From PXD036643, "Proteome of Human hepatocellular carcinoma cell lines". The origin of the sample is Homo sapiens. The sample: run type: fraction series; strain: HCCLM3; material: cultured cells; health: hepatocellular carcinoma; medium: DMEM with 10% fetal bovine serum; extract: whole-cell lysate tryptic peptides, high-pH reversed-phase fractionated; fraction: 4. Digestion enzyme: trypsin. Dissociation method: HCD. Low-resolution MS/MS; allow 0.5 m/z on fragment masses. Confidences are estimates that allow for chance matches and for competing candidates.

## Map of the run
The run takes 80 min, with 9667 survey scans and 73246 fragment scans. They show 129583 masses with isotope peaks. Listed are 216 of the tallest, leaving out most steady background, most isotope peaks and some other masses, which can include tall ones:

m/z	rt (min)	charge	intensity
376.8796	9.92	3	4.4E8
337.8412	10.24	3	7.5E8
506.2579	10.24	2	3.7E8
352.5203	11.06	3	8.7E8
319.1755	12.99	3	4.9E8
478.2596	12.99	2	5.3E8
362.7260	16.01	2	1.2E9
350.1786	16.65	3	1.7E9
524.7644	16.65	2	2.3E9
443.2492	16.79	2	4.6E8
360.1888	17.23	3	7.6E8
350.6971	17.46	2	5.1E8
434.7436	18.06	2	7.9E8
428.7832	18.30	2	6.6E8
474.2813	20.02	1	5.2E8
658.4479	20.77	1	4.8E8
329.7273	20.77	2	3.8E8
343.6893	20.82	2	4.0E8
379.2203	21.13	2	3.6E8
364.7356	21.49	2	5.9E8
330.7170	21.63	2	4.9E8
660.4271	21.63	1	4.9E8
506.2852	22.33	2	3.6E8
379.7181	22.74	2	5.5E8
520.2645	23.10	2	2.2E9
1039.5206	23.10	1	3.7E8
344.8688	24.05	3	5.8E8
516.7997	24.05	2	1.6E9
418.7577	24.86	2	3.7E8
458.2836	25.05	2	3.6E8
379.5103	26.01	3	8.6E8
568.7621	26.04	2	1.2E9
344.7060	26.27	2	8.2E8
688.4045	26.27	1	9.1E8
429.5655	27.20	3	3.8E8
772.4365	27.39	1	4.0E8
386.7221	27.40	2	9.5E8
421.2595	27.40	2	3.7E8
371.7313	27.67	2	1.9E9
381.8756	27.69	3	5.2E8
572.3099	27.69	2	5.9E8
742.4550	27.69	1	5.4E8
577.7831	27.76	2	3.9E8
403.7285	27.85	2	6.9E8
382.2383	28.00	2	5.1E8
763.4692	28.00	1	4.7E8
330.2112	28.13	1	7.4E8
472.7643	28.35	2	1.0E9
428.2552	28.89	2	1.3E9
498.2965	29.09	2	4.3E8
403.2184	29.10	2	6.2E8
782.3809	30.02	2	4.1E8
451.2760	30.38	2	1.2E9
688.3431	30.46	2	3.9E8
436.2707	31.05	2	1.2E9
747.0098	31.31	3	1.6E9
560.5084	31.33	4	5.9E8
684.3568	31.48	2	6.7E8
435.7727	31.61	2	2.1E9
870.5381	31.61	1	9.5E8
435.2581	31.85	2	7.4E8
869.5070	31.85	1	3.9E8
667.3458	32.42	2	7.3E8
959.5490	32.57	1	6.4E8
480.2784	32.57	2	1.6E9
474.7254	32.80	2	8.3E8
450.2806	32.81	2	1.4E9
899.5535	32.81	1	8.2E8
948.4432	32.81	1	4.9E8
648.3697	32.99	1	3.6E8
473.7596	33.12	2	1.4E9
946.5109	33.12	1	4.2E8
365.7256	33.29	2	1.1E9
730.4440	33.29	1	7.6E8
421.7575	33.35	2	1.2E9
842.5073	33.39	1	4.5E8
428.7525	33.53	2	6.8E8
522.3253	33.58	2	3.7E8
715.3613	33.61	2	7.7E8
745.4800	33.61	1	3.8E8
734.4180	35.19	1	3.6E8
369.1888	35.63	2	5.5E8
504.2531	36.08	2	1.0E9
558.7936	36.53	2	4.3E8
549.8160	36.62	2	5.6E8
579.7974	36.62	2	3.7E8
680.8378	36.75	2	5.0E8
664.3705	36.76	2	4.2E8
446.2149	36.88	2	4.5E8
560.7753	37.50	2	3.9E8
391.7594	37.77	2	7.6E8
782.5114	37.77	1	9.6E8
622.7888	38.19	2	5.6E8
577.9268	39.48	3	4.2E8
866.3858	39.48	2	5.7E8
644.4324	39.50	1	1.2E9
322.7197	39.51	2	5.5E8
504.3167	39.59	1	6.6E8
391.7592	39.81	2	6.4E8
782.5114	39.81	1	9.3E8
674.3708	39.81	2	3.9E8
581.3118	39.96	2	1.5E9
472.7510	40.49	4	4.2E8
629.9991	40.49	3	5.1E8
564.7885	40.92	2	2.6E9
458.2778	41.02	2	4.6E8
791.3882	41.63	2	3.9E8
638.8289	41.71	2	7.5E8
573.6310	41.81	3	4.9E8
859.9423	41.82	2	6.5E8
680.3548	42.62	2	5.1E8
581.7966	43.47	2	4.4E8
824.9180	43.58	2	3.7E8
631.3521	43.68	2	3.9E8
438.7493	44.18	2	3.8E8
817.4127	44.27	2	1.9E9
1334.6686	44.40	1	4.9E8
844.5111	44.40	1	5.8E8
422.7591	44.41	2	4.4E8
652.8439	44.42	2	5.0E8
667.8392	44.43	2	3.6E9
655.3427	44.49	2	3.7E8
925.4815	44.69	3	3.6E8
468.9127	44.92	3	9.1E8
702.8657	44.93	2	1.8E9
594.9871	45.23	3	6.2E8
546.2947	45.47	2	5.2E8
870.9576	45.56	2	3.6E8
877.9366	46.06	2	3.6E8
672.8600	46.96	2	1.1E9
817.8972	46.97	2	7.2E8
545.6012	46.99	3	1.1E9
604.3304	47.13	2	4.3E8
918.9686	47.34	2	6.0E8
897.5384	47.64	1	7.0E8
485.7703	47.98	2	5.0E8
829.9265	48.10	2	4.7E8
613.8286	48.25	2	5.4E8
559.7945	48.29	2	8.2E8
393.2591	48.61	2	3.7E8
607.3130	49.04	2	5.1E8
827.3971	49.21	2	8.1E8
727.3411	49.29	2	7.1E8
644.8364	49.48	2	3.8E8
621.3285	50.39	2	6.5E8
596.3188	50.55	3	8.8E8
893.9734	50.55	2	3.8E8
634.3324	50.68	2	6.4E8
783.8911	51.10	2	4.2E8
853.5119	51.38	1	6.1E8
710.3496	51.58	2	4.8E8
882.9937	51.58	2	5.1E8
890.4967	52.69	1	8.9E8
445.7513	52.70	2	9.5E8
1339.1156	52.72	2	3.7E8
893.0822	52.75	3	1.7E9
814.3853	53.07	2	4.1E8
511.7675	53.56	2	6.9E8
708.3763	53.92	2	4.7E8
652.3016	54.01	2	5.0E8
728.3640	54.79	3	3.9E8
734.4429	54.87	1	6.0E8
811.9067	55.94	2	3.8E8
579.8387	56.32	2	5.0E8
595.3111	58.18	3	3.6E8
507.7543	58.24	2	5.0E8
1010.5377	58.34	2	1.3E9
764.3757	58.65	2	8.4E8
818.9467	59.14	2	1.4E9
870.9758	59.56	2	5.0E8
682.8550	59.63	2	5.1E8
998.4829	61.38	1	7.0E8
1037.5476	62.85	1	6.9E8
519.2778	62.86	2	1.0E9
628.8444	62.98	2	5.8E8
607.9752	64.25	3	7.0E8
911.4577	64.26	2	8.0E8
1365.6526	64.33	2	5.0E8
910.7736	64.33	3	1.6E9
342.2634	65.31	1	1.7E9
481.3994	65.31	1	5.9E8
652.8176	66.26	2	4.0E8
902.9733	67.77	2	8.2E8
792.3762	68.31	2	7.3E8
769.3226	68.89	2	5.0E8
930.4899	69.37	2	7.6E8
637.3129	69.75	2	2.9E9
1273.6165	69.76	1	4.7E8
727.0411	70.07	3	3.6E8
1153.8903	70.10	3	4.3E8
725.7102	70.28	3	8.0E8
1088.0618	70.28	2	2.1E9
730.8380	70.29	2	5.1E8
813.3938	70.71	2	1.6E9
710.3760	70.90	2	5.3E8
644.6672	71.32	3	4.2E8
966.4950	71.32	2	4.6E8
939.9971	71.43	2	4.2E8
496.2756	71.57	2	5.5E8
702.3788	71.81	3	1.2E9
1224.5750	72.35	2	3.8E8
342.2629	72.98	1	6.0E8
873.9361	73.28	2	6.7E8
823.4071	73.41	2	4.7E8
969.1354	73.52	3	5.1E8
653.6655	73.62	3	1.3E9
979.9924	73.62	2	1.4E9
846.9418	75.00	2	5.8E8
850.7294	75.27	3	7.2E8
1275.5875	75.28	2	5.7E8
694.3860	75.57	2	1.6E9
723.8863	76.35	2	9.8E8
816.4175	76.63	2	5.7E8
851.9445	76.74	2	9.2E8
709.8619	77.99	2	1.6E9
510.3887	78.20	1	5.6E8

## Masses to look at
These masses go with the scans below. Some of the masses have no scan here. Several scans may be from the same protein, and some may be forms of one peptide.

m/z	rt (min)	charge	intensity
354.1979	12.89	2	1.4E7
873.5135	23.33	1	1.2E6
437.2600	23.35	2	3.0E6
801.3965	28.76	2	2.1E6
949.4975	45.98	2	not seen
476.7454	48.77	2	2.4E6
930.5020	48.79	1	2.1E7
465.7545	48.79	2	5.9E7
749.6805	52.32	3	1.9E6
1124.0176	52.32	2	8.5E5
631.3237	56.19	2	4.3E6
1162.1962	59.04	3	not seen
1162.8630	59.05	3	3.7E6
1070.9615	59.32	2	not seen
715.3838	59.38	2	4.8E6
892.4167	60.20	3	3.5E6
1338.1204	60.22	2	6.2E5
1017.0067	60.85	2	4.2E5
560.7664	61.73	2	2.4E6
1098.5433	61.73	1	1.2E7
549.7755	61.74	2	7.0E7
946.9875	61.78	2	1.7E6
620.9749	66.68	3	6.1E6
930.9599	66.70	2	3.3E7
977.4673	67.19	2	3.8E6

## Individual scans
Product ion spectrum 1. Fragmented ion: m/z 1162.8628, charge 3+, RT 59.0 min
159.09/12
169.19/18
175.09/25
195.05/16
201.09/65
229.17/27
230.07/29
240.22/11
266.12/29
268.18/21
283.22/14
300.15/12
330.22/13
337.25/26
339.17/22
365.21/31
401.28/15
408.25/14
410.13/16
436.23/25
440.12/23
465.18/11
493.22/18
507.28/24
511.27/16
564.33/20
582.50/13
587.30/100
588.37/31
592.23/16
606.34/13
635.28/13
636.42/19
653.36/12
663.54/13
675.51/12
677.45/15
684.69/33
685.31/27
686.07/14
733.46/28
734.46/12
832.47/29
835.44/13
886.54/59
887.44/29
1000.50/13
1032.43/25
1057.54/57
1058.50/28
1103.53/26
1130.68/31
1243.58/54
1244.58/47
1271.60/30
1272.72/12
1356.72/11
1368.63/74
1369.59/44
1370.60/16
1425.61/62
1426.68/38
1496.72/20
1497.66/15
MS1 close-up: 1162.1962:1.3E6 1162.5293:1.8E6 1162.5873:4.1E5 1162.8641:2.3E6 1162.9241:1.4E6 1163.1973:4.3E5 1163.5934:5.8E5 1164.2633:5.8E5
Fragment matches:
m/z 159.09: imm. W
m/z 175.09: y1
m/z 201.09: a2
m/z 229.17: b2
m/z 330.22: b3
m/z 401.28: y3
m/z 511.27: b5-H2O
m/z 587.30: y5
m/z 588.37: y5 13C
m/z 677.45: b12++
m/z 886.54: y8
m/z 887.44: y8 13C
m/z 1000.50: y9
m/z 1057.54: y10
m/z 1058.50: y10 13C
m/z 1243.58: y11
m/z 1244.58: y11 13C
m/z 1356.72: y12
Hits:
#1 DITQATNSHFTHGEMQDQSIWGNPSDGELIR with an M+2 precursor	high
From: MyoD family inhibitor domain-containing protein (MDFIC, Q9P1T7)

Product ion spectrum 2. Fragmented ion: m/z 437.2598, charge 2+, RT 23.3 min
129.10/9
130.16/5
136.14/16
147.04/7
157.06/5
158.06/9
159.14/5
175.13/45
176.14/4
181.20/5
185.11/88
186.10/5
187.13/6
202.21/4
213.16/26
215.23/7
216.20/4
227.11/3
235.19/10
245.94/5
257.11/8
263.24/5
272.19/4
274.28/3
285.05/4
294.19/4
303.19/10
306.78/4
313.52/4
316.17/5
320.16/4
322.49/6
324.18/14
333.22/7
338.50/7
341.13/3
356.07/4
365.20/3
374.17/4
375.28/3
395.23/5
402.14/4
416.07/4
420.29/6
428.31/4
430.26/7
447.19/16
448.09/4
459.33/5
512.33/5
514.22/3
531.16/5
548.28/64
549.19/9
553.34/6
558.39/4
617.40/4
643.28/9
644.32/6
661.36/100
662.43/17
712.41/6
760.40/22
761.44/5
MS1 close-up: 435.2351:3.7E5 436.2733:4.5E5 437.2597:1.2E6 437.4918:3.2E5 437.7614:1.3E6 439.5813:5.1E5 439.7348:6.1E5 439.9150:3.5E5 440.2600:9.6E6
Fragment matches:
m/z 158.06: y1-NH3
m/z 175.13: y1
m/z 185.11: a2
m/z 213.16: b2
m/z 316.17: y3-NH3
m/z 333.22: y3
m/z 447.19: y4
m/z 448.09: y4 13C
m/z 548.28: y5
m/z 549.19: y5 13C
m/z 643.28: y6-H2O
m/z 661.36: y6
m/z 662.43: y6 13C
m/z 760.40: y7
m/z 761.44: y7 13C
Hits:
#1 LVITNSAR	very high
From: Multidrug resistance-associated protein 1 (ABCC1, P33527)

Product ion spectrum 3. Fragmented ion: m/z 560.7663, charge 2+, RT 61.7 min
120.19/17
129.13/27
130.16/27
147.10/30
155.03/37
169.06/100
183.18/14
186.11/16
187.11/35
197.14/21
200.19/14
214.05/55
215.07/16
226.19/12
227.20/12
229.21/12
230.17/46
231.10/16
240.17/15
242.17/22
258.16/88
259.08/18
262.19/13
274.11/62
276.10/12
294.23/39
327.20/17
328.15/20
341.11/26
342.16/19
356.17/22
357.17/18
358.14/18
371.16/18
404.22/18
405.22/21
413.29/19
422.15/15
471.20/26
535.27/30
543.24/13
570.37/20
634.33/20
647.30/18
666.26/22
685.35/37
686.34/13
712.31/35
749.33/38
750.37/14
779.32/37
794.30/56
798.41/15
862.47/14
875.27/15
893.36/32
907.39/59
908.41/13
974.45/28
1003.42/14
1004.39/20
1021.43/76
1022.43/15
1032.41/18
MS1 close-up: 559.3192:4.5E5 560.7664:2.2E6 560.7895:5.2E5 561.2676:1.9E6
Fragment matches:
m/z 120.19: imm. F
m/z 129.13: y1-H2O
m/z 147.10: y1
m/z 186.11: a2
m/z 197.14: b2-NH3
m/z 214.05: b2
m/z 262.19: y2
m/z 274.11: y4++
m/z 327.20: b3
m/z 647.30: y5
m/z 712.31: b6
m/z 794.30: y6
m/z 907.39: y7
m/z 908.41: y7 13C
m/z 974.45: b8
m/z 1003.42: y8-H2O
m/z 1004.39: y8-NH3
m/z 1021.43: y8
m/z 1022.43: y8 13C
Hits:
#1 VNLFTDFDK with a sodium ion in place of a proton (+21.982 Da) (unlocalised)	high
From: Eukaryotic translation initiation factor 3 subunit B (EIF3B, P55884)

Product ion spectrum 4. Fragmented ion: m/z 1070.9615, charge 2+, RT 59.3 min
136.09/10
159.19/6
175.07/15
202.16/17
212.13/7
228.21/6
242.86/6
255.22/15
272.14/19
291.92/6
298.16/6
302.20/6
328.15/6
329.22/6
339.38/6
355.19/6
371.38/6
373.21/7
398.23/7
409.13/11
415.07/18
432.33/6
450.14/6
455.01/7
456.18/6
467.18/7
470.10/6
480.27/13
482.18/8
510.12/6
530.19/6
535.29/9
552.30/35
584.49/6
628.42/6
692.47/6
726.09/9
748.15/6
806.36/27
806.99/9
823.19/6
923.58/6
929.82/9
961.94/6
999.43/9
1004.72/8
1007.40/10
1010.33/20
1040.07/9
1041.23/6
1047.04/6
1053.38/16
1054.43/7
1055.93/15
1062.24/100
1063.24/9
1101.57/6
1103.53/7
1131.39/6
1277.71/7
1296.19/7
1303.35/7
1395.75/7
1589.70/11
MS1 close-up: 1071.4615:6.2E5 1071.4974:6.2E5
Fragment matches:
m/z 136.09: imm. Y
m/z 175.07: y1
m/z 202.16: b2
m/z 255.22: y2-NH3
m/z 272.14: y2
m/z 298.16: b3-H2O
m/z 398.23: b4-NH3
m/z 415.07: b4
m/z 432.33: y3
m/z 535.29: b5-NH3
m/z 552.30: b5
m/z 726.09: b7
m/z 923.58: y7
m/z 1010.33: y8
m/z 1062.24: p-H2O++
m/z 1131.39: b10
m/z 1589.70: y13
Hits:
#1 NSNVDSSYLESLYQSC[+57.0215]PR, carrying a sodium ion in place of a proton (+21.982 Da) at an undetermined site	high
From: Zinc finger CCCH-type antiviral protein 1 (ZC3HAV1, Q7Z2W4)

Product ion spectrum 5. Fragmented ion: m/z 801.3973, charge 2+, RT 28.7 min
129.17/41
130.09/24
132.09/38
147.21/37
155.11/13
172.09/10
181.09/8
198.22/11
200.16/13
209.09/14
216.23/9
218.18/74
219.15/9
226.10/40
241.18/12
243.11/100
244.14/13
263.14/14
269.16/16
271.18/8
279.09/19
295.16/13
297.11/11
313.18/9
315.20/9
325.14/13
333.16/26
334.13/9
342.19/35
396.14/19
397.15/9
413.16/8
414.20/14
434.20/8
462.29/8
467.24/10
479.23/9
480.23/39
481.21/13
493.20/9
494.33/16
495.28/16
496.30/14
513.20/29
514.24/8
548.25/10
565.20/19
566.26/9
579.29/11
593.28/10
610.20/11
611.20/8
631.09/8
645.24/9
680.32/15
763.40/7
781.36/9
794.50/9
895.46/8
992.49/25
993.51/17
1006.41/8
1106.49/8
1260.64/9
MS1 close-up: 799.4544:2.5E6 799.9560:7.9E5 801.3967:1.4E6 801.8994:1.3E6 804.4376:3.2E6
Fragment matches:
m/z 129.17: y1-H2O
m/z 147.21: y1
m/z 200.16: a2
m/z 226.10: y2-H2O
m/z 297.11: b3-H2O
m/z 315.20: b3
m/z 495.28: y5 or b5-H2O
m/z 513.20: b5
m/z 514.24: b5 13C
m/z 593.28: b6-NH3
m/z 610.20: b6
m/z 992.49: y10
m/z 993.51: y10 13C
Hits:
#1 NLSPTPASPNQGPPPQ	low
From: Endoplasmic reticulum junction formation protein lunapark (LNPK, Q9C0E8), if the peptide is right

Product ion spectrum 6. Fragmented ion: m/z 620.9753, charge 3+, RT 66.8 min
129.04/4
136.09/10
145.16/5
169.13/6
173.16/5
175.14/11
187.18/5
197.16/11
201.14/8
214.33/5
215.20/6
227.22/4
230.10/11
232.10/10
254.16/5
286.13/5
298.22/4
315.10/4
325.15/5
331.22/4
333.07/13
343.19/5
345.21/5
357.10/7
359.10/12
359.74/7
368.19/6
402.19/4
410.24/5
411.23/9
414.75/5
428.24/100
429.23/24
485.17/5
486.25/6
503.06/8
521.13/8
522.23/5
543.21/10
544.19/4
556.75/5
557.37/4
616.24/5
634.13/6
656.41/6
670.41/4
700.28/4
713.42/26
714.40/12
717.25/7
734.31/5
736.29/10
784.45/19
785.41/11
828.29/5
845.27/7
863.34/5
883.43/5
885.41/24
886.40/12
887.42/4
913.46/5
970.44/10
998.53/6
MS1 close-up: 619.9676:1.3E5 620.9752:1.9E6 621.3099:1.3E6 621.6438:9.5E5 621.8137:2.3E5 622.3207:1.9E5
Fragment matches:
m/z 175.14: y1
m/z 232.10: y2
m/z 315.10: b3-H2O
m/z 331.22: y3
m/z 333.07: b3
m/z 402.19: b4-H2O
m/z 410.24: y4-H2O
m/z 411.23: y4-NH3
m/z 428.24: y4
m/z 429.23: y4 13C
m/z 503.06: b5-H2O
m/z 521.13: b5
m/z 543.21: y5
m/z 544.19: y5 13C
m/z 616.24: b6-H2O
m/z 656.41: y6
m/z 713.42: y7
m/z 714.40: y7 13C
m/z 784.45: y8
m/z 785.41: y8 13C
m/z 863.34: b8
m/z 885.41: y9
m/z 886.40: y9 13C
m/z 998.53: y10
Hits:
#1 C[+57.0215]GDSTLTQITAGLDPVGR	very high
From: Guanine nucleotide-binding protein G(I)/G(S)/G(T) subunit beta-2 (GNB2, P62879)

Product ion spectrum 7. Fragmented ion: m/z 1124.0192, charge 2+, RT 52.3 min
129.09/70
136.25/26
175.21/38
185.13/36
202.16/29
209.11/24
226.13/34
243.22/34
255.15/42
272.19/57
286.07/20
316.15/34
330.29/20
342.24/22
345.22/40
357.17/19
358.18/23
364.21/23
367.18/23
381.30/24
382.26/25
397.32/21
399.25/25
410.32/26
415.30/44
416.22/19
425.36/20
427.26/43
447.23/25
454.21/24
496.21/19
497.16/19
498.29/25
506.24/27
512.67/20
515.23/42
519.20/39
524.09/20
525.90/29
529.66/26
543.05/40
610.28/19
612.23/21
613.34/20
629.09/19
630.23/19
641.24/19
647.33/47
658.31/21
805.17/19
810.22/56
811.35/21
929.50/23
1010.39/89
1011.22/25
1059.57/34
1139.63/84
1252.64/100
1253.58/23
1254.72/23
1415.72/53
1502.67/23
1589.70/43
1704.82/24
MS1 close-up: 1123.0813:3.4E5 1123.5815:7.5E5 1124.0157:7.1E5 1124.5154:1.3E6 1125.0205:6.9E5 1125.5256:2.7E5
Against scan 4, this peptide measures about 106.12 Da heavier. Recurring here: scan 4's y1, y2, y8 and y13. Shifted by that mass: scan 4's b5 to 658.31 (b6 here).
Fragment matches:
m/z 136.25: imm. Y
m/z 175.21: y1
m/z 226.13: b2-NH3
m/z 243.22: b2
m/z 272.19: y2
m/z 330.29: b3
m/z 427.26: b4-NH3
m/z 498.29: b9++
m/z 515.23: a5
m/z 519.20: y4
m/z 543.05: b5
m/z 641.24: b6-NH3
m/z 647.33: y5
m/z 658.31: b6
m/z 810.22: y6
m/z 811.35: y6 13C
m/z 1010.39: y8
m/z 1011.22: y8 13C
m/z 1139.63: y9
m/z 1252.64: y10
m/z 1253.58: y10 13C
m/z 1415.72: y11
m/z 1502.67: y12
m/z 1589.70: y13
m/z 1704.82: y14
Hits:
#1 KNSNVDSSYLESLYQSC[+57.0215]PR	very high
From: Zinc finger CCCH-type antiviral protein 1 (ZC3HAV1, Q7Z2W4)

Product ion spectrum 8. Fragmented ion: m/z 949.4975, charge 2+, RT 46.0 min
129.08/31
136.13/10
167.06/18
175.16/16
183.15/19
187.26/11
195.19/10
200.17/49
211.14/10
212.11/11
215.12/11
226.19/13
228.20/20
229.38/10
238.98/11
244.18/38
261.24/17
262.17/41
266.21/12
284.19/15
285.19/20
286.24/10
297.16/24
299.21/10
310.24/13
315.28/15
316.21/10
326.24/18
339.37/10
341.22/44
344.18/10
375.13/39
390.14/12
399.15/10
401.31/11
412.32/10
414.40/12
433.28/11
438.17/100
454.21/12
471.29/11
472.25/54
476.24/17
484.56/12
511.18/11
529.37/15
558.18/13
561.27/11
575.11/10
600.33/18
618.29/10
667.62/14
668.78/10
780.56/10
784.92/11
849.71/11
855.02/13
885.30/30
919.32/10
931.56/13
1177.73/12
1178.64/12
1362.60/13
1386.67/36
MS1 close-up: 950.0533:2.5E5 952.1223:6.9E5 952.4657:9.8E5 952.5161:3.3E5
Fragment matches:
m/z 129.08: y1-H2O
m/z 136.13: imm. Y
m/z 200.17: a2
m/z 211.14: b2-NH3
m/z 228.20: b2
m/z 244.18: y2-H2O
m/z 262.17: y2
m/z 297.16: b3-H2O
m/z 315.28: b3
m/z 375.13: y3
m/z 454.21: y4-H2O
m/z 472.25: y4
m/z 600.33: y5
m/z 667.62: y11++
m/z 919.32: b8-H2O
Hits:
#1 NISYSDKEFTIKPLDK	high
From: Merlin (NF2, P35240)

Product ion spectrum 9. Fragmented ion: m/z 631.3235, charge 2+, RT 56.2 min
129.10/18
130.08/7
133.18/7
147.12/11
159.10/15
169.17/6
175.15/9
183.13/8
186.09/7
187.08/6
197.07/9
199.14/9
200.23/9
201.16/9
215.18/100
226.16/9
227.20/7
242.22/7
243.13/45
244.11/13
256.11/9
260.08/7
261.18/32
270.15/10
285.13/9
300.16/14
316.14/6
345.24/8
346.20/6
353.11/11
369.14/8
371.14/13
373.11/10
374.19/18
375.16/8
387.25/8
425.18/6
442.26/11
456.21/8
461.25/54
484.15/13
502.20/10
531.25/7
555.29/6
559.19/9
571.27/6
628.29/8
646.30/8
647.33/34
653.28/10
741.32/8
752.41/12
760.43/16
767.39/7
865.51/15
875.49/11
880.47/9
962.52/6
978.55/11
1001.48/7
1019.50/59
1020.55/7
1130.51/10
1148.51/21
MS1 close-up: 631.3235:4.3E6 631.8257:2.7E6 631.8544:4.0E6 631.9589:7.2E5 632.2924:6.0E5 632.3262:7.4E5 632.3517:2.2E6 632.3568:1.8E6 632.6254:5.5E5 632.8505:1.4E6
Fragment matches:
m/z 129.10: y1-H2O
m/z 147.12: y1
m/z 159.10: imm. W
m/z 215.18: a2
m/z 243.13: b2
m/z 261.18: y2
m/z 300.16: b3
m/z 369.14: b4-H2O
m/z 374.19: y3
m/z 387.25: b4
m/z 461.25: y4
m/z 484.15: b5-H2O
m/z 502.20: b5
m/z 647.33: y5
m/z 760.43: y6
m/z 875.49: y7
m/z 962.52: y8
m/z 1019.50: y9
m/z 1020.55: y9 13C
m/z 1130.51: y10-H2O
m/z 1148.51: y10
Hits:
#1 LEGSDLWSLNK	very high
From: Multidrug resistance-associated protein 1 (ABCC1, P33527)

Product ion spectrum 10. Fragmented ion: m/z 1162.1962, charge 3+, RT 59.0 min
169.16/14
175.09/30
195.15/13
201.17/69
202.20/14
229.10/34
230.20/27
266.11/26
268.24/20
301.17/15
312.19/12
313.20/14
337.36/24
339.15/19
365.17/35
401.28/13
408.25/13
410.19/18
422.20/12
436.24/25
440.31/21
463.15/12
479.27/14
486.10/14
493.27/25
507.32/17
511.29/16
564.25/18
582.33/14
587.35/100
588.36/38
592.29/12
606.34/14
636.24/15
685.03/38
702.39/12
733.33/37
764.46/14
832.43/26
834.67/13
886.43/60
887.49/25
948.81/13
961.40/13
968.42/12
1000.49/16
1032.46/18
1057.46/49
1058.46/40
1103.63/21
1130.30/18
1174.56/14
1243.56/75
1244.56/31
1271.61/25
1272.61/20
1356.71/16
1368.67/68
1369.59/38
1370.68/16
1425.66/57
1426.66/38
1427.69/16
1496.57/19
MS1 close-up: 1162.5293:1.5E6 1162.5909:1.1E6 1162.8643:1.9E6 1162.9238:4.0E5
Fragment matches:
m/z 175.09: y1
m/z 201.17: a2 or y3++
m/z 229.10: b2
m/z 312.19: b3-H2O
m/z 401.28: y3
m/z 511.29: b5-H2O
m/z 587.35: y5
m/z 588.36: y5 13C
m/z 702.39: y6
m/z 886.43: y8
m/z 887.49: y8 13C
m/z 968.42: b9
m/z 1000.49: y9
m/z 1057.46: y10
m/z 1058.46: y10 13C
m/z 1243.56: y11
m/z 1244.56: y11 13C
m/z 1356.71: y12
m/z 1425.66: y13-H2O
m/z 1426.66: y13-H2O 13C
Hits:
#1 DITQATNSHFTHGEMQDQSIWGNPSDGELIR	high
From: MyoD family inhibitor domain-containing protein (MDFIC, Q9P1T7)

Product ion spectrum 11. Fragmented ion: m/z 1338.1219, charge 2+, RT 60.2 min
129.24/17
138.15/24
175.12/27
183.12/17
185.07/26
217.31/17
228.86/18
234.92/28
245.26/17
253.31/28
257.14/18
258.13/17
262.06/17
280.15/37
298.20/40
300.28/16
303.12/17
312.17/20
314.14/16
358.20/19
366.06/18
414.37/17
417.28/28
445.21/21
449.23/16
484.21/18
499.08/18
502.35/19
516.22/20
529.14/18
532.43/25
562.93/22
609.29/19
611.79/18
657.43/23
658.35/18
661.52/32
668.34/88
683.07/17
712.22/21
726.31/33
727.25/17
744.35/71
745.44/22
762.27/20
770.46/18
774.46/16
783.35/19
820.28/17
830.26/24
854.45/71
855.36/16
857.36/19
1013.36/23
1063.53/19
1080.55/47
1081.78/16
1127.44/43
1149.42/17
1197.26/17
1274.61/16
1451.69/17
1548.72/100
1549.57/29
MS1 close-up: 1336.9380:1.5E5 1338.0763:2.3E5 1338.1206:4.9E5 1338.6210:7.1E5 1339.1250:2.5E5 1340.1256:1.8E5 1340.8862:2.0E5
Fragment matches:
m/z 175.12: y1
m/z 185.07: b2
m/z 262.06: y2
m/z 280.15: b3-H2O
m/z 298.20: b3
m/z 358.20: y3-NH3
m/z 417.28: a4
m/z 445.21: b4
m/z 532.43: b5
m/z 609.29: y5
m/z 661.52: b6
m/z 726.31: y13++
m/z 744.35: b7-H2O
m/z 745.44: b7-H2O 13C
m/z 762.27: b7
m/z 854.45: y8
m/z 855.36: y8 13C
m/z 857.36: b8-H2O
m/z 1063.53: y10-NH3 or y19-H2O++
m/z 1080.55: y10
m/z 1127.44: b10
m/z 1451.69: y13
m/z 1548.72: y14
m/z 1549.57: y14 13C
Hits:
#1 SPLFSETIHDPNPC[+57.0215]PESSASFLSR	very high
From: Multidrug resistance-associated protein 1 (ABCC1, P33527)

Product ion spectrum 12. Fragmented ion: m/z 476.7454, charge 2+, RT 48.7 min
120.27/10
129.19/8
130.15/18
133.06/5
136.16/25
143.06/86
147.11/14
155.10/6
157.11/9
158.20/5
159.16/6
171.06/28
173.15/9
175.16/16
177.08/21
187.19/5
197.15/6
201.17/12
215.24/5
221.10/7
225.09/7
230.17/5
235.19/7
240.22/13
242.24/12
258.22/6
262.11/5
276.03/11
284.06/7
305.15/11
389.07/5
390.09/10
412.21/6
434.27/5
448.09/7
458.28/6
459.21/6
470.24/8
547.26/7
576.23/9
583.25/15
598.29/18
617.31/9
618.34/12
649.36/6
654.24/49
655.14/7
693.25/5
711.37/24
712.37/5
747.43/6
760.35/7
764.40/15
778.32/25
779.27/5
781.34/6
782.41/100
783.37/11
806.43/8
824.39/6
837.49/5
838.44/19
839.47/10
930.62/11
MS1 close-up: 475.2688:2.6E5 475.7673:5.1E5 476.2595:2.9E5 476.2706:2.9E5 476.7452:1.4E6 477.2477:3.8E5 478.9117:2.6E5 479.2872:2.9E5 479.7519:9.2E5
Fragment matches:
m/z 129.19: y1-H2O
m/z 130.15: y1-NH3
m/z 143.06: a2
m/z 147.11: y1
m/z 159.16: imm. W
m/z 171.06: b2
m/z 242.24: b3
m/z 412.21: y4
m/z 598.29: y5
m/z 711.37: y6
m/z 712.37: y6 13C
m/z 764.40: y7-H2O
m/z 782.41: y7
m/z 783.37: y7 13C
m/z 806.43: b8
Hits:
#1 GIALWGGEK plus a sodium ion in place of a proton (+21.982 Da), site not determined	high
From: Eukaryotic translation initiation factor 3 subunit B (EIF3B, P55884)

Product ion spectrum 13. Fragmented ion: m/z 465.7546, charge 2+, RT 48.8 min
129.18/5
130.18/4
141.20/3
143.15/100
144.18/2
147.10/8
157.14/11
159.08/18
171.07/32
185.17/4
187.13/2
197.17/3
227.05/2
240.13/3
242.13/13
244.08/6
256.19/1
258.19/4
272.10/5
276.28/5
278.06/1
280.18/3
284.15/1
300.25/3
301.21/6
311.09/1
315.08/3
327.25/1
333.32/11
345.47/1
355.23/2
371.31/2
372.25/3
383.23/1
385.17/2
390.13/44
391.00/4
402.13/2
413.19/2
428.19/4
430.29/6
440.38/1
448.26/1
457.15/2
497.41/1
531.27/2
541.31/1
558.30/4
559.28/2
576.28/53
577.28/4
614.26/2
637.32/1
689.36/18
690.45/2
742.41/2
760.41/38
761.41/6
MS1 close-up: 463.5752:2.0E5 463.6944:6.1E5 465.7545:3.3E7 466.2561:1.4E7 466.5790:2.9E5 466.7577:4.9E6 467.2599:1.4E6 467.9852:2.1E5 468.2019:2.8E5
Compared with scan 12, the neutral mass is about 21.98 Da lighter. Recurring here: that scan's b2, b3 and y1. Moved by the same mass: that scan's y4 to 390.13, y5 to 576.28, y6 to 689.36, y7 to 760.41.
Fragment matches:
m/z 129.18: y1-H2O
m/z 143.15: a2
m/z 147.10: y1
m/z 159.08: imm. W
m/z 171.07: b2
m/z 242.13: b3
m/z 258.19: y2-H2O
m/z 276.28: y2
m/z 315.08: y3-H2O
m/z 333.32: y3
m/z 390.13: y4
m/z 391.00: y4 13C
m/z 558.30: y5-H2O
m/z 576.28: y5
m/z 577.28: y5 13C
m/z 689.36: y6
m/z 690.45: y6 13C
m/z 760.41: y7
m/z 761.41: y7 13C
Hits:
#1 GIALWGGEK	very high
From: Eukaryotic translation initiation factor 3 subunit B (EIF3B, P55884)

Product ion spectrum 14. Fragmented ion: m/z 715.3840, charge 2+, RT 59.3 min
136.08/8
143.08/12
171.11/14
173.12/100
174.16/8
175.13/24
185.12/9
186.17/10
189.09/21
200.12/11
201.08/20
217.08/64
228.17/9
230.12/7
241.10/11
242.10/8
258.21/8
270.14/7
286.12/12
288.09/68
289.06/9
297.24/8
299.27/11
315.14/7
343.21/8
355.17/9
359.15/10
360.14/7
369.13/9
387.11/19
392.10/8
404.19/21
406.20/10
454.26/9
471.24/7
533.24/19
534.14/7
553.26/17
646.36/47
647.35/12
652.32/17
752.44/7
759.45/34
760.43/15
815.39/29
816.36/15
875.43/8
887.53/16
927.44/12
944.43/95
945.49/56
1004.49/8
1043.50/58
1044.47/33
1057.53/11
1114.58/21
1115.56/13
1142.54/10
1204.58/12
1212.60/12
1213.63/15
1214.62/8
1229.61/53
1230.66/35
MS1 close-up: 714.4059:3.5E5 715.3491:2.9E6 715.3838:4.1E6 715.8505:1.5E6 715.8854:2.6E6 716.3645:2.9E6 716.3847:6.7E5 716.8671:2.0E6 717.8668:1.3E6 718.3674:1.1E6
Fragment matches:
m/z 173.12: a2
m/z 175.13: y1
m/z 201.08: b2
m/z 286.12: y2-NH3
m/z 288.09: a3
m/z 355.17: b4-H2O
m/z 387.11: y3-NH3
m/z 404.19: y3
m/z 533.24: y4
m/z 534.14: y4 13C
m/z 646.36: y5
m/z 647.35: y5 13C
m/z 759.45: y6
m/z 760.43: y6 13C
m/z 887.53: y7
m/z 927.44: y8-NH3
m/z 944.43: y8
m/z 945.49: y8 13C
m/z 1057.53: y9
m/z 1114.58: y10
m/z 1115.56: y10 13C
m/z 1212.60: y11-NH3
m/z 1229.61: y11
m/z 1230.66: y11 13C
Hits:
#1 SIN[+0.9840]GLGQILETQR	very high
From: Zinc-regulated GTPase metalloprotein activator 1E (ZNG1E, Q5RIA9) (or a close relative)

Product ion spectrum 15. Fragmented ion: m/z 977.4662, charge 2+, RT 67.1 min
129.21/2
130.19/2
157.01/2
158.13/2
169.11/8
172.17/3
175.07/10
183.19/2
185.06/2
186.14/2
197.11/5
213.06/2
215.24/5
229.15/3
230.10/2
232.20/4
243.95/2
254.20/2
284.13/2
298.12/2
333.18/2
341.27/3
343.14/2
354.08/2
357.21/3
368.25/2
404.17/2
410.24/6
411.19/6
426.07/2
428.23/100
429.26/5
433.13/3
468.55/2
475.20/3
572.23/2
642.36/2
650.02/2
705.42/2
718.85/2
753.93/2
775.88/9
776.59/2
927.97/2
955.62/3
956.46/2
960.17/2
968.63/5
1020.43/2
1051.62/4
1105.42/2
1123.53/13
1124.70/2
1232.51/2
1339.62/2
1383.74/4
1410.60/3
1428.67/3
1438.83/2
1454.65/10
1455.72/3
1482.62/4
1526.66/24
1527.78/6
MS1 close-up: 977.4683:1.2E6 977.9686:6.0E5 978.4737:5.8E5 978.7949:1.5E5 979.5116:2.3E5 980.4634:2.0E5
Fragment matches: no assignments
Hits: unidentified

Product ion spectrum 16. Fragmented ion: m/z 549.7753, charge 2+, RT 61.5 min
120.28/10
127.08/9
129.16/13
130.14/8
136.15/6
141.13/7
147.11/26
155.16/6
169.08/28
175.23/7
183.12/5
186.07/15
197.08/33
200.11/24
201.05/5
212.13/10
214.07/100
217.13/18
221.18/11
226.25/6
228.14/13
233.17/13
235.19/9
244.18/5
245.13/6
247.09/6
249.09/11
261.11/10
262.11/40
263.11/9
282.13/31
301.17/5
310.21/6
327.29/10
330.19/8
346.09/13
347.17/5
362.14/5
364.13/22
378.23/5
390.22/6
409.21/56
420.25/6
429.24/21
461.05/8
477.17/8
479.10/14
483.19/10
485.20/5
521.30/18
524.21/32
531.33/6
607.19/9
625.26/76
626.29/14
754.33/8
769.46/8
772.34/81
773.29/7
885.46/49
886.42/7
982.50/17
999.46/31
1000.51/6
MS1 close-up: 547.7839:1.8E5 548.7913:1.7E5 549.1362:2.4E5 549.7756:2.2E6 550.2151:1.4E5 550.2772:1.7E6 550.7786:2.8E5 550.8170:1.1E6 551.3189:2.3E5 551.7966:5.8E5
Against scan 3, this peptide measures about 21.98 Da lighter. Recurring here: scan 3's b2, b3, y1 and y2. Shifted by that mass: scan 3's y5 to 625.26, y6 to 772.34, y7 to 885.46, y8 to 999.46.
Fragment matches:
m/z 129.16: y1-H2O
m/z 147.11: y1
m/z 186.07: a2
m/z 197.08: b2-NH3
m/z 214.07: b2
m/z 244.18: y2-H2O
m/z 245.13: y2-NH3
m/z 262.11: y2
m/z 310.21: b3-NH3
m/z 327.29: b3
m/z 409.21: y3
m/z 524.21: y4
m/z 607.19: y5-H2O
m/z 625.26: y5
m/z 626.29: y5 13C
m/z 754.33: y6-H2O
m/z 772.34: y6
m/z 773.29: y6 13C
m/z 885.46: y7
m/z 886.42: y7 13C
m/z 982.50: y8-NH3
m/z 999.46: y8
m/z 1000.51: y8 13C
Hits:
#1 VNLFTDFDK	very high
From: Eukaryotic translation initiation factor 3 subunit B (EIF3B, P55884)

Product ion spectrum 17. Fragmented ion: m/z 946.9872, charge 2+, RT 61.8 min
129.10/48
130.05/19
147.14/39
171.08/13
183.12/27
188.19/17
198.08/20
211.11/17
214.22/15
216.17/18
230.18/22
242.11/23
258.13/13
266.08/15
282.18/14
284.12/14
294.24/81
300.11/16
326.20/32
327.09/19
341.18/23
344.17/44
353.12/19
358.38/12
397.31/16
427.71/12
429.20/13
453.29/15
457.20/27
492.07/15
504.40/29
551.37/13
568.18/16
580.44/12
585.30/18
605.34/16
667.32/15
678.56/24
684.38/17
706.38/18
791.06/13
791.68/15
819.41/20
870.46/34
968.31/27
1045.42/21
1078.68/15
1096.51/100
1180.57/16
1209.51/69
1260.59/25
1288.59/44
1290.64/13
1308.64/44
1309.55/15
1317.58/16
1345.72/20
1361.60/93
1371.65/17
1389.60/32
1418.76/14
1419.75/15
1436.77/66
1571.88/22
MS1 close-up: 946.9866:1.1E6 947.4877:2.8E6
Fragment matches:
m/z 129.10: y1-H2O
m/z 147.14: y1
m/z 188.19: a2
m/z 198.08: b2-H2O
m/z 216.17: b2
m/z 294.24: y2
m/z 326.20: b3-H2O
m/z 344.17: b3
m/z 429.20: a4
m/z 457.20: b4
m/z 504.40: y4
m/z 568.18: b5-NH3
m/z 585.30: b5
m/z 605.34: y5
m/z 667.32: b6-NH3
m/z 684.38: b6
m/z 1045.42: b9
m/z 1096.51: y10
m/z 1209.51: y11
m/z 1260.59: a12
m/z 1288.59: b12
m/z 1290.64: y12-H2O
m/z 1308.64: y12
m/z 1309.55: y12 13C
m/z 1371.65: b13-H2O
m/z 1389.60: b13
m/z 1436.77: y13
Hits:
#1 NTQIQVLPEGGETPIFK with a sodium ion in place of a proton (+21.982 Da); the site is not settled	high
From: Scinderin (SCIN, Q9Y6U3)

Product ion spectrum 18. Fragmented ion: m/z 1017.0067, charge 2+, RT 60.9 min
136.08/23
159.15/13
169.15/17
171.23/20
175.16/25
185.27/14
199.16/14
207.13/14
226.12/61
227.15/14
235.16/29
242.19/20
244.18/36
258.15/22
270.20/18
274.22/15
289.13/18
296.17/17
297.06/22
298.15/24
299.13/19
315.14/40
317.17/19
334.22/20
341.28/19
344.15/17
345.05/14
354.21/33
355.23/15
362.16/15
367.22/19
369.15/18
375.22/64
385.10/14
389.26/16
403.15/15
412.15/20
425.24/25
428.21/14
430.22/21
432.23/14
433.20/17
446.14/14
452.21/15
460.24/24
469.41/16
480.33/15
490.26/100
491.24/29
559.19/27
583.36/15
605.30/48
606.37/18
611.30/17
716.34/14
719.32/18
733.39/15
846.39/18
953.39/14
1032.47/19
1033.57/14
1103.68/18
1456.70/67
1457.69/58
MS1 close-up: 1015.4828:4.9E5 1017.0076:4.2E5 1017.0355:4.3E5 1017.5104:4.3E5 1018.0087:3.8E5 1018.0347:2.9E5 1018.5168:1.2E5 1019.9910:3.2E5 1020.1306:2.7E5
Fragment matches:
m/z 136.08: imm. Y
m/z 159.15: imm. W
m/z 175.16: y1
m/z 226.12: b3-H2O
m/z 244.18: b3
m/z 270.20: y2-H2O
m/z 297.06: b4-H2O
m/z 315.14: b4
m/z 375.22: y3
m/z 460.24: b5-H2O
m/z 490.26: y4
m/z 491.24: y4 13C
m/z 559.19: b6-H2O
m/z 605.30: y5
m/z 606.37: y5 13C
m/z 716.34: y6-NH3
m/z 733.39: y6
m/z 846.39: y7
m/z 1032.47: y8
m/z 1033.57: y8 13C
m/z 1103.68: y9
m/z 1456.70: y12
m/z 1457.69: y12 13C
Hits:
#1 GSVAYVPQQAWIQN[+0.9840]DSLR	very high
From: Multidrug resistance-associated protein 1 (ABCC1, P33527)

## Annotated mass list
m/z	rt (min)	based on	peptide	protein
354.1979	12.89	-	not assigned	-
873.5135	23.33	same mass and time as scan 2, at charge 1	LVITNSAR	ABCC1
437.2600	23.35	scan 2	LVITNSAR	ABCC1
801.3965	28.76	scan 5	NLSPTPASPNQGPPPQ (only a guess)	LNPK, if the peptide is right
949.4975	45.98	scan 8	NISYSDKEFTIKPLDK	NF2
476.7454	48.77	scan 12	GIALWGGEK, carrying a sodium ion in place of a proton (+21.982 Da) at an undetermined site	EIF3B
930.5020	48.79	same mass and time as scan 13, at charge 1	GIALWGGEK	EIF3B
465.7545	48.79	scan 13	GIALWGGEK	EIF3B
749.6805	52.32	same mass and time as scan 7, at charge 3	KNSNVDSSYLESLYQSC[+57.0215]PR	ZC3HAV1
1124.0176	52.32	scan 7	KNSNVDSSYLESLYQSC[+57.0215]PR	ZC3HAV1
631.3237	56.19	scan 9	LEGSDLWSLNK	ABCC1
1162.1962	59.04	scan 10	DITQATNSHFTHGEMQDQSIWGNPSDGELIR	MDFIC
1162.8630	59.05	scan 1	DITQATNSHFTHGEMQDQSIWGNPSDGELIR with an M+2 precursor	MDFIC
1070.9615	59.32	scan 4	NSNVDSSYLESLYQSC[+57.0215]PR and a sodium ion in place of a proton (+21.982 Da), position not fixed by the fragments	ZC3HAV1
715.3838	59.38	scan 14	SIN[+0.9840]GLGQILETQR	ZNG1E (or a close relative)
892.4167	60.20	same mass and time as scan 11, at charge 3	SPLFSETIHDPNPC[+57.0215]PESSASFLSR	ABCC1
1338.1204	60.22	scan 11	SPLFSETIHDPNPC[+57.0215]PESSASFLSR	ABCC1
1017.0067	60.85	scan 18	GSVAYVPQQAWIQN[+0.9840]DSLR	ABCC1
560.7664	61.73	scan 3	VNLFTDFDK + a sodium ion in place of a proton (+21.982 Da) (site open)	EIF3B
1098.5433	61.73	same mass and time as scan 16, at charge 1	VNLFTDFDK	EIF3B
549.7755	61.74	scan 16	VNLFTDFDK	EIF3B
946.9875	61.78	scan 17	NTQIQVLPEGGETPIFK, carrying a sodium ion in place of a proton (+21.982 Da) at an undetermined site	SCIN
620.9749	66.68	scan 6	C[+57.0215]GDSTLTQITAGLDPVGR	GNB2
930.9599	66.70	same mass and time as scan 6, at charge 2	C[+57.0215]GDSTLTQITAGLDPVGR	GNB2
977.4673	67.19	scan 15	not assigned	-

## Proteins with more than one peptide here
- Scans 2, 9, 11 and 18: 4 peptides of Multidrug resistance-associated protein 1 (ABCC1, P33527). These scans cover residues 195-218, 236-246, 408-415 and 706-723 of its 1531 residues.
- Scans 3, 12, 13 and 16: 2 peptides of Eukaryotic translation initiation factor 3 subunit B (EIF3B, P55884). These scans cover residues 263-271 and 356-364 of its 814 residues.
- Scans 4 and 7: 2 peptides of Zinc finger CCCH-type antiviral protein 1 (ZC3HAV1, Q7Z2W4). These scans cover residues 629-647 of its 902 residues.